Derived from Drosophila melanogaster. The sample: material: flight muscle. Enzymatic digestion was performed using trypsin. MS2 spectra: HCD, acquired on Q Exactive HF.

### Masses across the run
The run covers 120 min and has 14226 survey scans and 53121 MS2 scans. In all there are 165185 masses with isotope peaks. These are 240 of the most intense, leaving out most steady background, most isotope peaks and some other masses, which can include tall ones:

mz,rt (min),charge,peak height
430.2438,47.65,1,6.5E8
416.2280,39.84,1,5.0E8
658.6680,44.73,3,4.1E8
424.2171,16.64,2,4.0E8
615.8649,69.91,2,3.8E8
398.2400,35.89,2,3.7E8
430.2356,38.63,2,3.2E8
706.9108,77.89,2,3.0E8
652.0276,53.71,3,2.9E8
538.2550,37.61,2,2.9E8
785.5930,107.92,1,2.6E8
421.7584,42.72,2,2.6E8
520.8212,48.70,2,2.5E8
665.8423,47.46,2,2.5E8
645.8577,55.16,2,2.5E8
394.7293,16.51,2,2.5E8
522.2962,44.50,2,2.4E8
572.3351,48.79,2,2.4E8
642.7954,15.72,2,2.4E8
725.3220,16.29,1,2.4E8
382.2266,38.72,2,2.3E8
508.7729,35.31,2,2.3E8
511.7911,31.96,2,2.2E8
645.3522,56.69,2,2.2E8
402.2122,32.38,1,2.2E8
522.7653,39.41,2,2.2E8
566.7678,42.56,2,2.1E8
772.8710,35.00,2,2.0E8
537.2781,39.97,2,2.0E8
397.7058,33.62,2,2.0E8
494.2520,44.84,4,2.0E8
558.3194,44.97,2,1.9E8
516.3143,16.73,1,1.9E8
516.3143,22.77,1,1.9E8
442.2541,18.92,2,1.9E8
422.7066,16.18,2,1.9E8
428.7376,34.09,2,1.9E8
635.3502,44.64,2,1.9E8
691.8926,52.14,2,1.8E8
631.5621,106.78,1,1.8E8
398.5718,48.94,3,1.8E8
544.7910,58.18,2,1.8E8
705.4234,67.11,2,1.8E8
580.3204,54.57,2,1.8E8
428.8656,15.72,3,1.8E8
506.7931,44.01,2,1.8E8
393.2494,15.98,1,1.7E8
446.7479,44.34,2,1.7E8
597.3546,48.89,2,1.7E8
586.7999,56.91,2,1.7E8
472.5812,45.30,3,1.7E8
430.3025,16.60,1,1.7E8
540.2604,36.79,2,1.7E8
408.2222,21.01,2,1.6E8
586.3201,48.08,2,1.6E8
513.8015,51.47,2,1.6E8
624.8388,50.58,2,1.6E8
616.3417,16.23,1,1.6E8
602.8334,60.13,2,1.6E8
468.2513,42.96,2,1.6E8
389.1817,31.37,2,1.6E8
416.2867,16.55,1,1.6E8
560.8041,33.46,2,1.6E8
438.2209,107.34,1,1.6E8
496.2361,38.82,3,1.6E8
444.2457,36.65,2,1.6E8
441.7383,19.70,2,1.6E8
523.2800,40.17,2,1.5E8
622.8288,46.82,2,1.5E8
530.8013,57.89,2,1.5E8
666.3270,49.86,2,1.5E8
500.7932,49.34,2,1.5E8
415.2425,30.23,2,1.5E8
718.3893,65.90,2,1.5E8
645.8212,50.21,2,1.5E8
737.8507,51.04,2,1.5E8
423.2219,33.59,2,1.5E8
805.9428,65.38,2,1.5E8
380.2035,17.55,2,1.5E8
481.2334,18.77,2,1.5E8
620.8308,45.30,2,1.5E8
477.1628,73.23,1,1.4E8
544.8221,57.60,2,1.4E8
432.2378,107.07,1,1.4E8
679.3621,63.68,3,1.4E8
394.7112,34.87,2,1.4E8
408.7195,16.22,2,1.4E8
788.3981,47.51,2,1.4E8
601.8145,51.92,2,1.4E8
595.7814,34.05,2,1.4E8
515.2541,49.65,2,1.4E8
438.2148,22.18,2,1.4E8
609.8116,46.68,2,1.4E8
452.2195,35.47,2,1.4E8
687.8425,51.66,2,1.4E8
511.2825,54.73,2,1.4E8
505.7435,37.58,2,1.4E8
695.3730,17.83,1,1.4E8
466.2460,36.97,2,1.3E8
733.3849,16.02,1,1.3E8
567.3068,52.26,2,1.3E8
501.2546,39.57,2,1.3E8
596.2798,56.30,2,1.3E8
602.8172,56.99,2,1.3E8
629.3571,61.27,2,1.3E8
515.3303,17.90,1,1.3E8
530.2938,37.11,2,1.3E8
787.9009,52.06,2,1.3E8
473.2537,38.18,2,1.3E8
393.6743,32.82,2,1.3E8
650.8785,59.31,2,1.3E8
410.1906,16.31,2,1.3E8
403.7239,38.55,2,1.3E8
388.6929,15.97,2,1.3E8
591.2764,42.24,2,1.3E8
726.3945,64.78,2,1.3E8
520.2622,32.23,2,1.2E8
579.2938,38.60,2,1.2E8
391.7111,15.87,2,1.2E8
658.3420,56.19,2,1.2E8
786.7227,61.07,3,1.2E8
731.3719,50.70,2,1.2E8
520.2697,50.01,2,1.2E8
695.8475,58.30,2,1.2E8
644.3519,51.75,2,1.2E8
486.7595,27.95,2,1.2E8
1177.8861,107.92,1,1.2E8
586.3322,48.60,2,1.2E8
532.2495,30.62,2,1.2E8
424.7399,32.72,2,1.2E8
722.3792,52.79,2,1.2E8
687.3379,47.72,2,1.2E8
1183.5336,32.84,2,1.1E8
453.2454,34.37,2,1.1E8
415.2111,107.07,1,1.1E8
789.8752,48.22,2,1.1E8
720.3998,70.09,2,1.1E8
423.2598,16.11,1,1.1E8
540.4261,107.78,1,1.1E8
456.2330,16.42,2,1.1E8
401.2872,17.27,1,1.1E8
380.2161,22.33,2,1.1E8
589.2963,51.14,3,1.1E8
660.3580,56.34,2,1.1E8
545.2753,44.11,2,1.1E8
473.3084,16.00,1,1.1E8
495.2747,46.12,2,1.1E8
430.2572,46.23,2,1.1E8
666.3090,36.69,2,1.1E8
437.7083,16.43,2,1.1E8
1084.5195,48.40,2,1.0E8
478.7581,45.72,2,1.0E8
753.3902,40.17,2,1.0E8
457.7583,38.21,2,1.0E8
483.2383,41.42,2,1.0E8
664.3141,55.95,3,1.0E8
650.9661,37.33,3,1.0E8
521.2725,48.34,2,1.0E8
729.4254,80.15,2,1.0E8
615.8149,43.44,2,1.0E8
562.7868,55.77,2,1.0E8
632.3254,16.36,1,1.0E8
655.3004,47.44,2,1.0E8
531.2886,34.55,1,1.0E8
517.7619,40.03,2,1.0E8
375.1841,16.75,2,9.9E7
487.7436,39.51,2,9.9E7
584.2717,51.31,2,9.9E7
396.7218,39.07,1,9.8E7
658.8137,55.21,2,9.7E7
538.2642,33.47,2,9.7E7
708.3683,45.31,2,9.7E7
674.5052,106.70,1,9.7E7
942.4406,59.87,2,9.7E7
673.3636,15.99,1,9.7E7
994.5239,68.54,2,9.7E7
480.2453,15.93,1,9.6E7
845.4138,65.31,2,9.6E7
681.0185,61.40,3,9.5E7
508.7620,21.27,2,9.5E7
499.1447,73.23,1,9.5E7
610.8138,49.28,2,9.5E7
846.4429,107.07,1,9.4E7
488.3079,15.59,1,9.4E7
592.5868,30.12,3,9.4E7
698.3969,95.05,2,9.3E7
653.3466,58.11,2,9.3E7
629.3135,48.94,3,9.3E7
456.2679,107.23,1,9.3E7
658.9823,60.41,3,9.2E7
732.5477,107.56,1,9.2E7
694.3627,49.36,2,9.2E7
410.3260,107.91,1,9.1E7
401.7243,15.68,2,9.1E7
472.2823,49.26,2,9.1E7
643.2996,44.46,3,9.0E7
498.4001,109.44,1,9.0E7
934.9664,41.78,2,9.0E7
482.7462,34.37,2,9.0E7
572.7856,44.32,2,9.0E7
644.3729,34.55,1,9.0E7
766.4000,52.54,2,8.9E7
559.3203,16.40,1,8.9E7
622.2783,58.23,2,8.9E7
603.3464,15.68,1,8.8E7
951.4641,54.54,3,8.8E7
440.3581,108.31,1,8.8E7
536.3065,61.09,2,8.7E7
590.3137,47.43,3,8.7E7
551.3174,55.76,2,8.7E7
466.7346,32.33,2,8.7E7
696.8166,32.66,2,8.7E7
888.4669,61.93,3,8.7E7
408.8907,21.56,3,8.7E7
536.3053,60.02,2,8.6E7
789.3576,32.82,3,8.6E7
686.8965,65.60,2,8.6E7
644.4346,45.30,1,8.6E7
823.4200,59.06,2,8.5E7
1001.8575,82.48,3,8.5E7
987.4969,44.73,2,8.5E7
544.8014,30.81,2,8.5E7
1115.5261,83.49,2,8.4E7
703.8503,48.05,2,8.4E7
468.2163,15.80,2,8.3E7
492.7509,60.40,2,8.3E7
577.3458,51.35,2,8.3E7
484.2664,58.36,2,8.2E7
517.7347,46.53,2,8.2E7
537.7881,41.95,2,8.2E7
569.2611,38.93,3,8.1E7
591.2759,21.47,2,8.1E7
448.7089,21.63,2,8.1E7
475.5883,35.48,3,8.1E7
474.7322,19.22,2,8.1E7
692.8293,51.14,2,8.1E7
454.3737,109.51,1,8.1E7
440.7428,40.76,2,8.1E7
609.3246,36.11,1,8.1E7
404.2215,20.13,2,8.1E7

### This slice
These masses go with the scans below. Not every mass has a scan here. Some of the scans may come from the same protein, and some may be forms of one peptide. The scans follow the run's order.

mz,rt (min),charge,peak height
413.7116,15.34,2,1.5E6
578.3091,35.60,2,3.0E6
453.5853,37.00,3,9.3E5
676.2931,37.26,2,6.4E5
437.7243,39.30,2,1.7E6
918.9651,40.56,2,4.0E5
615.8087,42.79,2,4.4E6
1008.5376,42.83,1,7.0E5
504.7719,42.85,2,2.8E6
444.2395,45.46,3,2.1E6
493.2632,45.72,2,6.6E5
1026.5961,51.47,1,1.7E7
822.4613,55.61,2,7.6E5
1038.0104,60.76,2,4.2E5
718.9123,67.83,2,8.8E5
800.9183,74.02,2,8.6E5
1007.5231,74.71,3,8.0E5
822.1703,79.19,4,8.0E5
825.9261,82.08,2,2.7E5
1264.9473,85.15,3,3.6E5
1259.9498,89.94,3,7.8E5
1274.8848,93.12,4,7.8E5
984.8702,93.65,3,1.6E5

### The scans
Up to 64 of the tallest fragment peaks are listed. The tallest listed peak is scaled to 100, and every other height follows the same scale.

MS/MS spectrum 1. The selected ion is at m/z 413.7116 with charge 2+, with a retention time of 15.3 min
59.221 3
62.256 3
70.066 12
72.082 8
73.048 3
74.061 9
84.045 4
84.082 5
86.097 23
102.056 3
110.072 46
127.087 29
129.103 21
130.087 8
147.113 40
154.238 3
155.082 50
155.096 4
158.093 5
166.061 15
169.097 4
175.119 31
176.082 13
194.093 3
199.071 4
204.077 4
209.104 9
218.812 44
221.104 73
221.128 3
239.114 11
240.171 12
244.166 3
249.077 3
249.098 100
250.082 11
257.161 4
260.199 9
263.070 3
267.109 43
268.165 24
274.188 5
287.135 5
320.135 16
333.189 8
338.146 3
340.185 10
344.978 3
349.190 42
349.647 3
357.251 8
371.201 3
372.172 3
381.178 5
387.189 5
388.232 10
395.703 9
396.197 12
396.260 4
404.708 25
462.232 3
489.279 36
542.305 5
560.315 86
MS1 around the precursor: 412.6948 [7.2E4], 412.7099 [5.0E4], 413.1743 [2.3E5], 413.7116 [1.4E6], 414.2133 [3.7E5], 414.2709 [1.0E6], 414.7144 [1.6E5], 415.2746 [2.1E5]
Identified fragments:
249.098 b2-H2O+
560.315 y5+
110.072 immonium H
267.109 b2+
349.190 y6++
489.279 y4+
175.119 y1+
404.708 precursor-H2O++
320.135 b3-H2O+
239.114 a2+
340.185 y6-H2O++
388.232 y3+
209.104 int HA
74.061 immonium T
72.082 immonium V
158.093 y1-NH3+
274.188 y2+
287.135 int ATN
542.305 y5-H2O+
257.161 y2-NH3+
84.045 immonium E-H2O
338.146 b3+
371.201 y3-NH3+
102.056 a1+
Ranked matches:
1. EHATNVR, confident, 99%
Source protein: Prominin-like protein (promL, P82295)

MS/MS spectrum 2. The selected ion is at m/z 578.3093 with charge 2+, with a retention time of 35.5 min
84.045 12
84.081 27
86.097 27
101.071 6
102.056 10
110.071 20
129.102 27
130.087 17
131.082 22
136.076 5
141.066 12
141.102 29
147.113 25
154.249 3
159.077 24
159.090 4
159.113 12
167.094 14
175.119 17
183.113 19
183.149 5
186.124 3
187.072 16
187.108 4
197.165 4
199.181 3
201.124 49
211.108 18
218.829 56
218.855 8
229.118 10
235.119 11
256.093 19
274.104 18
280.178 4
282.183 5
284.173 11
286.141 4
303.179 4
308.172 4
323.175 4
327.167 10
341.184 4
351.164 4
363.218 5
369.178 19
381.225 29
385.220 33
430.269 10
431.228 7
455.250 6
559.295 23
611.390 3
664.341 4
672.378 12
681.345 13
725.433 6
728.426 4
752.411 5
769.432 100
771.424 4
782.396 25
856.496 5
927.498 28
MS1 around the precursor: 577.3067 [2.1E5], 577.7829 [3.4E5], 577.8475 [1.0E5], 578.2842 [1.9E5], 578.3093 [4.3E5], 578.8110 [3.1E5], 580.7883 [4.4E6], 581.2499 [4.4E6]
Identified fragments:
769.432 y6+
201.124 a2+
385.220 y6++
927.498 y8+
86.097 immonium L/I
559.295 y4+
369.178 b4-H2O+
211.108 b2-H2O+
175.119 y1+
84.045 immonium E-H2O
672.378 y5+
229.118 b2+
102.056 a1+
101.071 immonium Q
455.250 y8-H2O++
752.411 y6-NH3+
303.179 y2+
286.141 b3+
Ranked matches:
1. EVGTPLQQQR, confident, 99%
Source protein: Complex I assembly factor Egm, mitochondrial (Egm, Q5U117)

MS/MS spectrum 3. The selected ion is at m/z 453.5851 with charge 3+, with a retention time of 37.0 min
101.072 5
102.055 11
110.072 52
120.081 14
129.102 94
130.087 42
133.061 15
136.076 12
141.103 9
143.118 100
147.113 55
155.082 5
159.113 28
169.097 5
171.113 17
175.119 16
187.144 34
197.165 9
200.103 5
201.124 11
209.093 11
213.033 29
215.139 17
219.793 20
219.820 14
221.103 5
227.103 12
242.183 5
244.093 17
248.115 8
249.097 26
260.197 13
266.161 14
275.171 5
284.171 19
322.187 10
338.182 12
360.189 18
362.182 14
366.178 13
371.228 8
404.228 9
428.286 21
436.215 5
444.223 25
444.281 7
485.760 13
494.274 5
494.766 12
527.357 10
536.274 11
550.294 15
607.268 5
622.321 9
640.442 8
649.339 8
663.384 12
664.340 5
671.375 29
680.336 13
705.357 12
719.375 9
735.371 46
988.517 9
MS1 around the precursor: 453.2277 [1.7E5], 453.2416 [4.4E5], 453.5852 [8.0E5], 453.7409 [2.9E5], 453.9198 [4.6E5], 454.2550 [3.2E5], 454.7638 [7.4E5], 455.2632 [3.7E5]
Identified fragments:
129.102 y1-H2O+
147.113 y1+
110.072 immonium H
130.087 y1-NH3+
284.171 y2+
266.161 y2-H2O+
366.178 int HLD
485.760 y8-H2O++
494.766 y8++
705.357 int PEIHLD
102.055 immonium E
988.517 y8+
649.339 y5+
371.228 b3+
242.183 b2+
494.274 y4-H2O+
200.103 y3++
Ranked matches:
1. KLEPEIHLDHK, confident, 99%
Source protein: Interleukin enhancer-binding factor 2 homolog (CG5641, Q9VG73)

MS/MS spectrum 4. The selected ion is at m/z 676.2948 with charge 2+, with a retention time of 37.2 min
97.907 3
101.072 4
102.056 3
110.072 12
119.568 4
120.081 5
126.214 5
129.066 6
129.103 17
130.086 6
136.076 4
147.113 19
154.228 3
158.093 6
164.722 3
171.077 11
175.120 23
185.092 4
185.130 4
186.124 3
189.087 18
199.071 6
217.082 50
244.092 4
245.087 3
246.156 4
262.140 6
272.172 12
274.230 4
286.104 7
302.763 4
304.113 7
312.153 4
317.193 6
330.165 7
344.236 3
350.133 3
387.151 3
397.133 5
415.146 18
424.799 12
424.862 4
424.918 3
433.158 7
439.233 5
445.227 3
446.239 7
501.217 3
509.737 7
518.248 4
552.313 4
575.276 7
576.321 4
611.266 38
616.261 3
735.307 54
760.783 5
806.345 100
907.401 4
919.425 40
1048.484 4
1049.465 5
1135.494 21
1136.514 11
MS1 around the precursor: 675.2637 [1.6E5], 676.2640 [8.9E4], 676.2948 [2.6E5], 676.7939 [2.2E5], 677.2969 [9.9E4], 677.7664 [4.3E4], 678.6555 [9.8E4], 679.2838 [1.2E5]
Identified fragments:
806.345 y7+
735.307 y6+
217.082 b2+
919.425 y8+
175.120 y1+
1135.494 y10+
415.146 b4-H2O+
189.087 a2+
304.113 b3+
575.276 y5+
446.239 y4+
433.158 b4+
330.165 int SEL
286.104 b3-H2O+
158.093 y1-NH3+
199.071 b2-H2O+
317.193 y3+
1048.484 y9+
312.153 int SEL-H2O
185.130 int LA
246.156 y2+
102.056 immonium E
Ranked matches:
1. TDSELAC[Carbamidomethyl]EEAAR, confident, 99%
Source protein: GH22266p (Dmel\CG13907, Q9W0L6)

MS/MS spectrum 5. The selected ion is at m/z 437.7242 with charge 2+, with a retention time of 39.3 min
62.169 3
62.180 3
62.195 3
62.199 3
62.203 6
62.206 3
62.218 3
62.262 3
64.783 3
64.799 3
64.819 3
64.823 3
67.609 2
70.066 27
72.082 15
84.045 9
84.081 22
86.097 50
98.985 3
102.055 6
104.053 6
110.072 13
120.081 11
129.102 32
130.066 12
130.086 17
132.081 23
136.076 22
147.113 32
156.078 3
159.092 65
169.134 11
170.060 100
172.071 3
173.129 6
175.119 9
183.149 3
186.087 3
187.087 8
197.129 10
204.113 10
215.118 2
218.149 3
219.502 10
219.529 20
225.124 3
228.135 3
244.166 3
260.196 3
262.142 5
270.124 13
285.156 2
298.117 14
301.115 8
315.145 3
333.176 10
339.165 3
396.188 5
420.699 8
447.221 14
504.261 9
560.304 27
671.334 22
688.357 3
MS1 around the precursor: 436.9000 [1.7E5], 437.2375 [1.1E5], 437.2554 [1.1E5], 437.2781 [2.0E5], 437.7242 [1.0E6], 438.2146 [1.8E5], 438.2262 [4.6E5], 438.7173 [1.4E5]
Identified fragments:
159.092 immonium W
86.097 immonium L/I
147.113 y1+
129.102 y1-H2O+
560.304 y5+
671.334 y6-NH3+
84.081 immonium K-NH3
130.086 y1-NH3+
298.117 b2-NH3+
447.221 y4+
333.176 y3+
84.045 immonium E-H2O
301.115 int NGE
102.055 immonium E
315.145 b2+
688.357 y6+
285.156 int LNG
Ranked matches:
1. WQLNGEK, confident, 99%
Source protein: Complex I assembly factor Egm, mitochondrial (Egm, Q5U117)

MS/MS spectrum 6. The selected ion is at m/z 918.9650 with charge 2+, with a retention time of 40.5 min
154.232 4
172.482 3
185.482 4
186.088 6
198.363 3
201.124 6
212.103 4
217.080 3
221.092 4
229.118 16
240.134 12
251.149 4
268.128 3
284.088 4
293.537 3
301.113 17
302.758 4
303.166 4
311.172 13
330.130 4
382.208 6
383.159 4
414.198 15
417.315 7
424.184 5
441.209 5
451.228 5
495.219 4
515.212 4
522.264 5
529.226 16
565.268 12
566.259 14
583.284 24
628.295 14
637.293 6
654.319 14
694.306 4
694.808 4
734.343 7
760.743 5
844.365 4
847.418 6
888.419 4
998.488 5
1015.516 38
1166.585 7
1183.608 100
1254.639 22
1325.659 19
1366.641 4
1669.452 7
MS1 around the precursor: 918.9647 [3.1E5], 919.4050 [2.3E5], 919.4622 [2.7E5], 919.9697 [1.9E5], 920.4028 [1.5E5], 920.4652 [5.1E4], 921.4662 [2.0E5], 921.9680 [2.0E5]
Identified fragments:
1183.608 y13+
1015.516 y11+
583.284 b7+
1254.639 y14+
566.259 b7-NH3+
654.319 b8+
311.172 int PAAA
240.134 int PAA
565.268 b7-H2O+
1166.585 y13-NH3+
734.343 y8+
382.208 int PAAAA
637.293 b8-NH3+
186.088 int AN
847.418 y9+
424.184 b5-NH3+
998.488 y11-NH3+
441.209 b5+
495.219 b6-NH3+
212.103 int NP
Ranked matches:
1. SANPAAAAPAPAINNSSAGGK, fairly confident, 90%
Source protein: LD29159p (CT34370, Q9VR55)

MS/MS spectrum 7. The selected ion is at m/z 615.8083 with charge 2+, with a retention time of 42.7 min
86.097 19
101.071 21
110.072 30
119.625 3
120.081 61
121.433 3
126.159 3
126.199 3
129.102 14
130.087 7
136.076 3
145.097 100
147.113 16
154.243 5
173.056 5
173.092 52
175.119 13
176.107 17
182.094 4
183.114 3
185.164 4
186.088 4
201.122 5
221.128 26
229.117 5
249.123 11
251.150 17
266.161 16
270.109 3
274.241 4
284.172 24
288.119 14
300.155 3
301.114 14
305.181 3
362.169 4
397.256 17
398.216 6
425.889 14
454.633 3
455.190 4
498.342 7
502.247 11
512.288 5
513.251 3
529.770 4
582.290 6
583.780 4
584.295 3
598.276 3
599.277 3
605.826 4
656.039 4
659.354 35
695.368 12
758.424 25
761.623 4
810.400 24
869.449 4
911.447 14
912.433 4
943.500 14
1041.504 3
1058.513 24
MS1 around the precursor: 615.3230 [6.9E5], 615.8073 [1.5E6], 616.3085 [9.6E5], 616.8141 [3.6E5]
Identified fragments: nothing assigned
Ranked matches: no confident match

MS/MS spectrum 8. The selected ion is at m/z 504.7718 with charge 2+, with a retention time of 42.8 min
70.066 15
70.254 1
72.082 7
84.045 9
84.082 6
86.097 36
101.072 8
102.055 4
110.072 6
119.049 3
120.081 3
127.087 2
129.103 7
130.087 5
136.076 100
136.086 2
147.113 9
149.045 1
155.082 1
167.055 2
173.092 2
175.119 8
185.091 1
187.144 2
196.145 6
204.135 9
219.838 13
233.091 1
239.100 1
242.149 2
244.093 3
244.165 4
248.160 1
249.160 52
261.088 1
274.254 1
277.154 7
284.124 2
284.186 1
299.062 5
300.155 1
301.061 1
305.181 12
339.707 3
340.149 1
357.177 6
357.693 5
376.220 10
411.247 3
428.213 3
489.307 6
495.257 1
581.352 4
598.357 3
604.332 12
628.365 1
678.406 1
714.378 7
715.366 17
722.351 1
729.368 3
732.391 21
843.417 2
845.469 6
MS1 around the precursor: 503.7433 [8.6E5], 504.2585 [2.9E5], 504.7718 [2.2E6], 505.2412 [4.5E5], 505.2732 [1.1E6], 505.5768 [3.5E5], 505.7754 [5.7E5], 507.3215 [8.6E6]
Identified fragments:
136.076 immonium Y
249.160 a2+
86.097 immonium L/I
732.391 y7+
715.366 y7-NH3+
305.181 y3+
604.332 y6+
376.220 y4+
147.113 y1+
204.135 y2+
84.045 immonium Q-NH3
101.072 immonium Q
129.103 y1-H2O+
277.154 b2+
714.378 y7-H2O+
489.307 y5+
84.082 immonium K-NH3
845.469 y8+
357.177 int LQD
357.693 y7-H2O++
130.087 y1-NH3+
428.213 int QDLA
244.093 int QD
173.092 int AT
242.149 int LQ
300.155 int DLA
155.082 int AT-H2O
Ranked matches:
1. YLQDLATGK, confident, 99%
Source protein: Complex I assembly factor Egm, mitochondrial (Egm, Q5U117)

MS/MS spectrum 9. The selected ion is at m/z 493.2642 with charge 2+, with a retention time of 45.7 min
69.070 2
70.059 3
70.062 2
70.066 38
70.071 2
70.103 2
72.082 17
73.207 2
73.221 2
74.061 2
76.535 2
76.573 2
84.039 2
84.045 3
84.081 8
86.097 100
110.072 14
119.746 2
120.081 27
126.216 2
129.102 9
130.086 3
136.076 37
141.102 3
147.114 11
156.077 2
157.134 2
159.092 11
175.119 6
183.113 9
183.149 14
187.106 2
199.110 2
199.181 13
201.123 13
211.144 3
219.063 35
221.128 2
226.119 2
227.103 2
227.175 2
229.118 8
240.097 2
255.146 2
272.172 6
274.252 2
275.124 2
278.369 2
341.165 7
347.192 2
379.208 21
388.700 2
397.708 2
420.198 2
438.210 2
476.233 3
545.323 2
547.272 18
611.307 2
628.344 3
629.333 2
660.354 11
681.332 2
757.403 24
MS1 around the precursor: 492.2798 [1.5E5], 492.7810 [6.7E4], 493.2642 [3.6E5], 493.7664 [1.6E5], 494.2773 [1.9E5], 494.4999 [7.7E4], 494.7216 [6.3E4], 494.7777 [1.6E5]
Identified fragments:
86.097 immonium L/I
70.066 immonium P
757.403 y7+
379.208 y7++
547.272 y5+
183.149 int PL-CO
201.123 a2+
147.114 y1+
660.354 y6+
129.102 y1-H2O+
84.081 immonium K-NH3
229.118 b2+
211.144 int PL
84.045 immonium E-H2O
476.233 y4+
130.086 y1-NH3+
611.307 int PLAEAE
347.192 y3+
Ranked matches:
1. LDPLAEAEK, confident, 99%
Source protein: GH22266p (Dmel\CG13907, Q9W0L6)

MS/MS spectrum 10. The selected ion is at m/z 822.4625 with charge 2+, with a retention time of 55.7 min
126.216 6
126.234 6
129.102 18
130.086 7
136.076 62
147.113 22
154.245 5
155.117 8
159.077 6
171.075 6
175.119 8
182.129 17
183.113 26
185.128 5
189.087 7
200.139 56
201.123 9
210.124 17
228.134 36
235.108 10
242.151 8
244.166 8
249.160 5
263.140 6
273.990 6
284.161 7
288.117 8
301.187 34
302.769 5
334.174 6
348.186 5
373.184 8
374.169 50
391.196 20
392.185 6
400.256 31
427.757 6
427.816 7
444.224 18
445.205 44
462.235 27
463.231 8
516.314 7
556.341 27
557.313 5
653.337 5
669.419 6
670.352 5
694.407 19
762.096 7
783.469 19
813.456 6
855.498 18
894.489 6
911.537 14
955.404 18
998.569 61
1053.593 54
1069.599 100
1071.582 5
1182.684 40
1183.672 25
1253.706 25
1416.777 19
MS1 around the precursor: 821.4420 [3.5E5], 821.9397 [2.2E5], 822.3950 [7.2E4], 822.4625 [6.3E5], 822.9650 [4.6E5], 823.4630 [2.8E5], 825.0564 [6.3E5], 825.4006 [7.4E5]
Identified fragments:
1069.599 y11+
136.076 immonium Y
998.569 y10+
200.139 a2+
374.169 b3-NH3+
445.205 b4-NH3+
1182.684 y12+
228.134 b2+
301.187 y3+
400.256 y4+
556.341 y6+
462.235 b4+
1253.706 y13+
147.113 y1+
391.196 b3+
1416.777 y14+
783.469 y8+
444.224 b4-H2O+
129.102 y1-H2O+
210.124 b2-H2O+
911.537 y9+
235.108 int YA
373.184 b3-H2O+
244.166 y2+
130.086 y1-NH3+
284.161 y3-NH3+
334.174 int VYA
813.456 precursor-H2O++
263.140 int VY
159.077 int AS
669.419 y7+
557.313 b5-H2O+
185.128 int AI
Ranked matches:
1. QVYAIASQNLGVVGPK, confident, 99%
Source protein: Complex I assembly factor Egm, mitochondrial (Egm, Q5U117)

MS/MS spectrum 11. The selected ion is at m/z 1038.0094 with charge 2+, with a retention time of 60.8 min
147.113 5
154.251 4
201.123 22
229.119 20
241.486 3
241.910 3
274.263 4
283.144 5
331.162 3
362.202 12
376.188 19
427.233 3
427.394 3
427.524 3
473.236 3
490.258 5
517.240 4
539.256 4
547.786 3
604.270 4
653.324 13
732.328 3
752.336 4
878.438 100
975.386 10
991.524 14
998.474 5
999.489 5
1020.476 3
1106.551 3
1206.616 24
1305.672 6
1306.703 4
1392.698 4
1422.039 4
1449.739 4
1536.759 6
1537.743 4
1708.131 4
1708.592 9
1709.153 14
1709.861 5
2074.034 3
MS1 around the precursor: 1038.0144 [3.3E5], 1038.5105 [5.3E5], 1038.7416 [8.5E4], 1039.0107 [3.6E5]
Identified fragments:
878.438 y7+
1206.616 y10+
201.123 a2+
229.119 b2+
376.188 b3+
991.524 y8+
653.324 y5+
362.202 y3+
1536.759 y14+
1305.672 y11+
490.258 y4+
147.113 y1+
517.240 int PQYQ
539.256 b4+
1449.739 y13+
1392.698 y12+
604.270 int PQYQS
752.336 b7-H2O+
331.162 int SGSV
732.328 int PQYQSQ
473.236 y4-NH3+
Ranked matches:
1. DIFYSGSVTNLPQYQSQK, confident, 99%
Source protein: GH22266p (Dmel\CG13907, Q9W0L6)

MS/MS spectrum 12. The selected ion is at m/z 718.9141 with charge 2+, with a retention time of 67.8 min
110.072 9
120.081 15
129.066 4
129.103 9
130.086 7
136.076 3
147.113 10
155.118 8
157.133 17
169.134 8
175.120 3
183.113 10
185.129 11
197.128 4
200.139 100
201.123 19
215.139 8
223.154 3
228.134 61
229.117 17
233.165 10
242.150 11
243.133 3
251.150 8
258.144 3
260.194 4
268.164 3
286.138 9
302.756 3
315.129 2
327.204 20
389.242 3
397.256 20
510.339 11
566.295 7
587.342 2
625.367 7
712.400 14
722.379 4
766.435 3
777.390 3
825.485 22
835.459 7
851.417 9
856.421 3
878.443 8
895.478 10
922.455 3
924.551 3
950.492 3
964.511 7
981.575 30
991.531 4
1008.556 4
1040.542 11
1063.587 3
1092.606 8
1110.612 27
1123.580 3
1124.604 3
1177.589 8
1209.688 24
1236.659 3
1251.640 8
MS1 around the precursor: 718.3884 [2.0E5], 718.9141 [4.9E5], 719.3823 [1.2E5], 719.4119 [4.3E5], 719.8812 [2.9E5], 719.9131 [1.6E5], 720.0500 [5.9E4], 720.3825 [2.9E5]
Identified fragments:
200.139 a2+
228.134 b2+
981.575 y9+
1110.612 y10+
1209.688 y11+
825.485 y7+
327.204 b3+
397.256 y3+
201.123 int LS
229.117 int VE
712.400 y6+
510.339 y4+
183.113 int LS-H2O
147.113 y1+
286.138 int VEG
129.103 y1-H2O+
110.072 immonium H
251.150 int IH
1092.606 y10-H2O+
625.367 y5+
130.086 y1-NH3+
260.194 y2+
223.154 int IH-CO
924.551 y8+
Ranked matches:
1. NIVEGVLSDIHIK, fairly confident, 90%
Source protein: Prominin-like protein (promL, P82295)
Probable second peptide in the scan: LAGADIETYLLEK (2+), giving b2+ 185.129, b3+ 242.150, y3+ 389.242, y6+ 766.435, y7+ 895.478, y8+ 1008.556, y11+ 1251.640

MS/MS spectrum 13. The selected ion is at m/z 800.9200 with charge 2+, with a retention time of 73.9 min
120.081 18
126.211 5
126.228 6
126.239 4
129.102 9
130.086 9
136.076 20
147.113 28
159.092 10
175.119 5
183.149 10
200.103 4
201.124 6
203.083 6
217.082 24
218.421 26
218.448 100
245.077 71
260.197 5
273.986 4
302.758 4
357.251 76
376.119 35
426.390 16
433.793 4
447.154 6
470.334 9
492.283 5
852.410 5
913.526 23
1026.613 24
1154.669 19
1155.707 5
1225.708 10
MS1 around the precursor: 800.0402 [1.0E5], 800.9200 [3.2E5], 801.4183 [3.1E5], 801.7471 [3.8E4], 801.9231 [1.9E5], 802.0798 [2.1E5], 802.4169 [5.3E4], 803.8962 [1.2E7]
Identified fragments:
357.251 y3+
245.077 b2+
376.119 b3+
147.113 y1+
1026.613 y9+
217.082 a2+
913.526 y8+
1154.669 y10+
1225.708 y11+
470.334 y4+
129.102 y1-H2O+
130.086 y1-NH3+
201.124 int SL
203.083 int MA
447.154 b4+
260.197 y2+
200.103 int AQ
Ranked matches:
1. DEMAQLENSLLPLK, confident, 99%
Source protein: Complex I assembly factor Egm, mitochondrial (Egm, Q5U117)

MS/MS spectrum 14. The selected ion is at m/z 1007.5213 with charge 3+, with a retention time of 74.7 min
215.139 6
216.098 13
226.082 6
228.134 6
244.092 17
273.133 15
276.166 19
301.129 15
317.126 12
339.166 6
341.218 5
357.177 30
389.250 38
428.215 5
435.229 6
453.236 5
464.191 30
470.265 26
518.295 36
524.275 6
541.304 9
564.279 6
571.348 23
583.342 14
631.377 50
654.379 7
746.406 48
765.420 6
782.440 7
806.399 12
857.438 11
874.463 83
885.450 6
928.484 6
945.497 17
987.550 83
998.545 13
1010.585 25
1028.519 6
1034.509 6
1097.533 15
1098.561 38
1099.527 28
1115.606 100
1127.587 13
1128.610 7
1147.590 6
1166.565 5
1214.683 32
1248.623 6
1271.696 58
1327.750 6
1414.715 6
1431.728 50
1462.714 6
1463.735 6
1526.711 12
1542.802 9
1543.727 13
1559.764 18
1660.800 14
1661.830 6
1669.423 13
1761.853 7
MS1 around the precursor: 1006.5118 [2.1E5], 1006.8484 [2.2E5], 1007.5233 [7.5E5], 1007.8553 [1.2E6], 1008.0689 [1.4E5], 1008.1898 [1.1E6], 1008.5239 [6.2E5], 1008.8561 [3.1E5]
Identified fragments:
1115.606 y9+
874.463 y7+
987.550 y8+
1271.696 y11+
631.377 y5+
1431.728 y12+
746.406 y6+
1098.561 y9-NH3+
389.250 y3+
518.295 y4+
1214.683 y10+
357.177 int LNE
470.265 b4+
276.166 y2+
1559.764 y13+
244.092 int NE
945.497 b8+
583.342 b5+
1660.800 y14+
216.098 int NT
317.126 int C[Carbamidomethyl]GV
857.438 y7-NH3+
1761.853 y15+
654.379 b6+
1128.610 b10-NH3+
782.440 b7+
215.139 int LT
928.484 b8-NH3+
1414.715 y12-NH3+
765.420 b7-NH3+
226.082 int NE-H2O
339.166 int LNE-H2O
228.134 int LN
428.215 int NELA
341.218 b3+
453.236 b4-NH3+
Ranked matches:
1. LLNELAQYTVNTTQC[Carbamidomethyl]GVQLQDLELTR, confident, 99%
Source protein: Complex I assembly factor Egm, mitochondrial (Egm, Q5U117)

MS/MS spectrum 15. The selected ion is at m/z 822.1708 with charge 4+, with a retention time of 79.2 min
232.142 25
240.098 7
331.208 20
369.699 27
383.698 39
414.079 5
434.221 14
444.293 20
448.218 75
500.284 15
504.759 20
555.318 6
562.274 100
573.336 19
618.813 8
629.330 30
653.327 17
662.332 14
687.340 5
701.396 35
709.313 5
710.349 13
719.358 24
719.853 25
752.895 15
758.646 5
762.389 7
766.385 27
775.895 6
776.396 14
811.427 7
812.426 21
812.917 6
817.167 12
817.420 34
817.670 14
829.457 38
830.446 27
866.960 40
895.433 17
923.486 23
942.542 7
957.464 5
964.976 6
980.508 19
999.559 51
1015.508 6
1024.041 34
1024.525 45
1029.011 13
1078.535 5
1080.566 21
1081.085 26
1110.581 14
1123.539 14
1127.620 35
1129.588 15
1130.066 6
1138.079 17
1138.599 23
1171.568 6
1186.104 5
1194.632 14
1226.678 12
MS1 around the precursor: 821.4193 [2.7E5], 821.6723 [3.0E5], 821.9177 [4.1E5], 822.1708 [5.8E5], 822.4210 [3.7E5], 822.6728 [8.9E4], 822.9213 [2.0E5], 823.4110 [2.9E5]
Identified fragments: nothing assigned
Ranked matches: no reliable match

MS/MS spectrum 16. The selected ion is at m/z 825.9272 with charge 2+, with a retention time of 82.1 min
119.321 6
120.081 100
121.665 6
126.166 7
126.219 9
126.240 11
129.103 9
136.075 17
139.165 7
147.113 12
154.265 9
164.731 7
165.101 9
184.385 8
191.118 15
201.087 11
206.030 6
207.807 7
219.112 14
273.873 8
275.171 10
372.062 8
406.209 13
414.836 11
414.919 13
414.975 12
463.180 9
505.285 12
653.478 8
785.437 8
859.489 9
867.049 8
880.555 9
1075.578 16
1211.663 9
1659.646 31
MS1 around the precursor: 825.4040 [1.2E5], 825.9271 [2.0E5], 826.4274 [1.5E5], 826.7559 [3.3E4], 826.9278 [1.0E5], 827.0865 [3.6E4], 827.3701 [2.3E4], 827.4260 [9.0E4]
Identified fragments:
120.081 immonium F
1075.578 y10+
191.118 a2+
219.112 b2+
406.209 y4+
147.113 y1+
505.285 y5+
201.087 int AE
275.171 y3+
129.103 y1-H2O+
463.180 b4+
Ranked matches:
1. FAEDLSELLQVMAGK, confident, 98%
Source protein: Amidase domain-containing protein (Dmel\CG7900, Q9VHV9)

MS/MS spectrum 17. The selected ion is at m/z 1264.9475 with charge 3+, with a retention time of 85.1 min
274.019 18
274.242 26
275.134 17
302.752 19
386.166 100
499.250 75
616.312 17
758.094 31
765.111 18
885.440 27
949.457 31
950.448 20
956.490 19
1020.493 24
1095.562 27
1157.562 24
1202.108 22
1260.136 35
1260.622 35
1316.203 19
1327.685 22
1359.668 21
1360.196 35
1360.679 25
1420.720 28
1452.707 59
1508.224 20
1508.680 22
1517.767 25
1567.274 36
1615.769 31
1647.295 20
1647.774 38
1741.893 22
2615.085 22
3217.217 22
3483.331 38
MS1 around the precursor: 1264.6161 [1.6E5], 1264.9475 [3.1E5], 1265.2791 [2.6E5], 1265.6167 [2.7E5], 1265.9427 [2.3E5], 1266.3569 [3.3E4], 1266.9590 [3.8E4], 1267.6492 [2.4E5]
Identified fragments:
386.166 b4+
499.250 b5+
1452.707 y28++
1567.274 y30++
949.457 y9+
1420.720 y28-CH4SO++
1157.562 y11+
1020.493 y10+
1202.108 y23++
1327.685 y26-CH4SO++
1359.668 y26++
1647.295 y31++
1508.224 y29-NH3++
956.490 y10-CH4SO+
Ranked matches:
1. DAAQLC[Carbamidomethyl]TQGESLDTLGMFIALTGLQHAGQAM[Oxidation]NTGVR at M+1, fairly confident, 90%
Source protein: Complex I assembly factor Egm, mitochondrial (Egm, Q5U117)

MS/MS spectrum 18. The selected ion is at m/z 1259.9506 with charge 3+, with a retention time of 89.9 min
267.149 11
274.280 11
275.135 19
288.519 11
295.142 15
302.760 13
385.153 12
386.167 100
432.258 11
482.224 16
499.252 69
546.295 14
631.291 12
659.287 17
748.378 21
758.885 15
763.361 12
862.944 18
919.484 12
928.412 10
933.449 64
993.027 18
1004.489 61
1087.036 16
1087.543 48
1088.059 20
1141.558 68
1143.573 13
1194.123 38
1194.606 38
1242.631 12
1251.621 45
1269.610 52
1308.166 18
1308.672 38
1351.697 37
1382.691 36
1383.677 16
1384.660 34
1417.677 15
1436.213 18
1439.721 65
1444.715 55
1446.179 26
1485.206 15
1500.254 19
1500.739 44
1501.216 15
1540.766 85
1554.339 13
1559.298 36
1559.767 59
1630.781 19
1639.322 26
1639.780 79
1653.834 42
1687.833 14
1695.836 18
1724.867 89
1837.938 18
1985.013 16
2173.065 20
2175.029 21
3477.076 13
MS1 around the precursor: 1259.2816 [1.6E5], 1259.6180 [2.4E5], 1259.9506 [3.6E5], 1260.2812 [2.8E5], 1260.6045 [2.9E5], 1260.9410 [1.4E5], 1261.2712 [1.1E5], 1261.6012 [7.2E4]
Identified fragments:
386.167 b4+
1724.867 y17+
1540.766 y15+
499.252 b5+
1141.558 y11+
1439.721 y14+
933.449 y9+
1004.489 y10+
1444.715 y28++
1269.610 y12+
1087.543 y21++ M+1
1251.621 y24++
1653.834 y16+
1194.123 y23++
1308.672 y25++ M+1
1351.697 y26++
1382.691 y13+
1559.298 y30++
1639.322 y31++
748.378 y7+
2173.065 y21+
1630.781 y31-NH3++
1500.254 y29-NH3++
1308.166 y25++
1837.938 y18+
862.944 y17++
1695.836 y32++
993.027 y19++
1436.213 y28-NH3++
659.287 b6+
482.224 b5-NH3+
1087.036 y21++
1985.013 y19+
546.295 y5+
1242.631 y24-H2O++
919.484 y18++
432.258 y4+
Ranked matches:
1. DAAQLC[Carbamidomethyl]TQGESLDTLGMFIALTGLQHAGQAMNTGVR at M+2, fairly confident, 95%
2. DAAQLC[Carbamidomethyl]TQ[Deamidated]GESLDTLGMFIALTGLQHAGQAMNTGVR at M+1, doubtful, 5%
Source protein: Complex I assembly factor Egm, mitochondrial (Egm, Q5U117)

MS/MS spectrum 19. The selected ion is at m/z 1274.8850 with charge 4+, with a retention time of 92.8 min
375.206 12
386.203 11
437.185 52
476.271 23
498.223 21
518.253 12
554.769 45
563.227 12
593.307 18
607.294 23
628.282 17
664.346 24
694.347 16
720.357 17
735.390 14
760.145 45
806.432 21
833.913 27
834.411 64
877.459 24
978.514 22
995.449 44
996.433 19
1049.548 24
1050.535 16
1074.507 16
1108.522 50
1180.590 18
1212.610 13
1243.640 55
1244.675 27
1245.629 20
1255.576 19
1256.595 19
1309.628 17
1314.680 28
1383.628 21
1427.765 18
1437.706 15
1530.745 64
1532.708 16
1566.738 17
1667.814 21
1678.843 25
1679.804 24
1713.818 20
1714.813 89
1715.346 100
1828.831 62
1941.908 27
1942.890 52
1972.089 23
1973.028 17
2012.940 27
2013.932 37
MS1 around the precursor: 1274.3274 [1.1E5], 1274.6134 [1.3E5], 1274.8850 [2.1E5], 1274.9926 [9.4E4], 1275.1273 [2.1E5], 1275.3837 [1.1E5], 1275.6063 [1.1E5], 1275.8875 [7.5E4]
Identified fragments: nothing assigned
Ranked matches: unknown

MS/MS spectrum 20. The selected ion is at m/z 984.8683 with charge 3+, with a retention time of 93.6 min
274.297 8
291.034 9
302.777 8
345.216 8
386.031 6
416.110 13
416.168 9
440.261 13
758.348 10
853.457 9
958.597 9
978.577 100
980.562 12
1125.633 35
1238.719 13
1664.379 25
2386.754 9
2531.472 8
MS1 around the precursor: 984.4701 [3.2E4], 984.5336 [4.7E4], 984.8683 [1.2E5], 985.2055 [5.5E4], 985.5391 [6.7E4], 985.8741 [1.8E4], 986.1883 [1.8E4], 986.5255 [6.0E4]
Identified fragments:
978.577 y9+
1125.633 y10+
440.261 y4+
1238.719 y11+
Ranked matches:
1. ELIGEFENLLGDNGVLLFPTLNLPAPR at M+1, tentative, 45%
2. ELIGEFENLLGDN[Deamidated]GVLLFPTLNLPAPR, doubtful, 10%
3. anything else, tentative, 45%
Source protein: Amidase domain-containing protein (Dmel\CG7900, Q9VHV9), if the peptide is right

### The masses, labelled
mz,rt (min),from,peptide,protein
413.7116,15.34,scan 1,EHATNVR,promL
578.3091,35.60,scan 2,EVGTPLQQQR,Egm
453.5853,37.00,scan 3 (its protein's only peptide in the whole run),KLEPEIHLDHK,CG5641 (rests on one peptide)
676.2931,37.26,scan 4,TDSELAC[Carbamidomethyl]EEAAR,GH22266p (Q9W0L6)
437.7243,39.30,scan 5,WQLNGEK,Egm
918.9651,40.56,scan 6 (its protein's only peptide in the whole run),SANPAAAAPAPAINNSSAGGK,LD29159p (Q9VR55) (rests on one peptide)
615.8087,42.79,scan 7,not assigned,-
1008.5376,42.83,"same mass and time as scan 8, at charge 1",YLQDLATGK,Egm
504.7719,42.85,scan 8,YLQDLATGK,Egm
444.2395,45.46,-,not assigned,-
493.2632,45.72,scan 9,LDPLAEAEK,GH22266p (Q9W0L6)
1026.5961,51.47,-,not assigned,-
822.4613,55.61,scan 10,QVYAIASQNLGVVGPK,Egm
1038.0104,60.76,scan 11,DIFYSGSVTNLPQYQSQK,GH22266p (Q9W0L6)
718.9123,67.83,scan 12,NIVEGVLSDIHIK,promL
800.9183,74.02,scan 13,DEMAQLENSLLPLK,Egm
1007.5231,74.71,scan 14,LLNELAQYTVNTTQC[Carbamidomethyl]GVQLQDLELTR,Egm
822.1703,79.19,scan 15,not assigned,-
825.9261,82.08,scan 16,FAEDLSELLQVMAGK,Amidase domain-containing protein (Q9VHV9)
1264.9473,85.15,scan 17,DAAQLC[Carbamidomethyl]TQGESLDTLGMFIALTGLQHAGQAM[Oxidation]NTGVR at M+1,Egm
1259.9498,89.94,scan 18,DAAQLC[Carbamidomethyl]TQGESLDTLGMFIALTGLQHAGQAMNTGVR at M+2,Egm
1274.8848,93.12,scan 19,not assigned,-
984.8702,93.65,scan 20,ELIGEFENLLGDNGVLLFPTLNLPAPR at M+1 (only a guess),"Amidase domain-containing protein (Q9VHV9), if the peptide is right"

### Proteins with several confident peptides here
- Scans 1 and 12: 2 peptides of Prominin-like protein (promL, P82295). These scans cover residues 449-468 of its 1013 residues.
- Scans 2, 5, 8, 10, 13, 14, 17 and 18: 7 peptides of Complex I assembly factor Egm, mitochondrial (Egm, Q5U117). These scans cover residues 92-105, 175-193, 224-230, 338-363, 409-424 and 438-473 of its 639 residues.
- Scans 4, 9 and 11: 3 peptides of GH22266p (Dmel\CG13907, Q9W0L6). These scans cover residues 28-39, 487-504 and 529-537 of its 816 residues.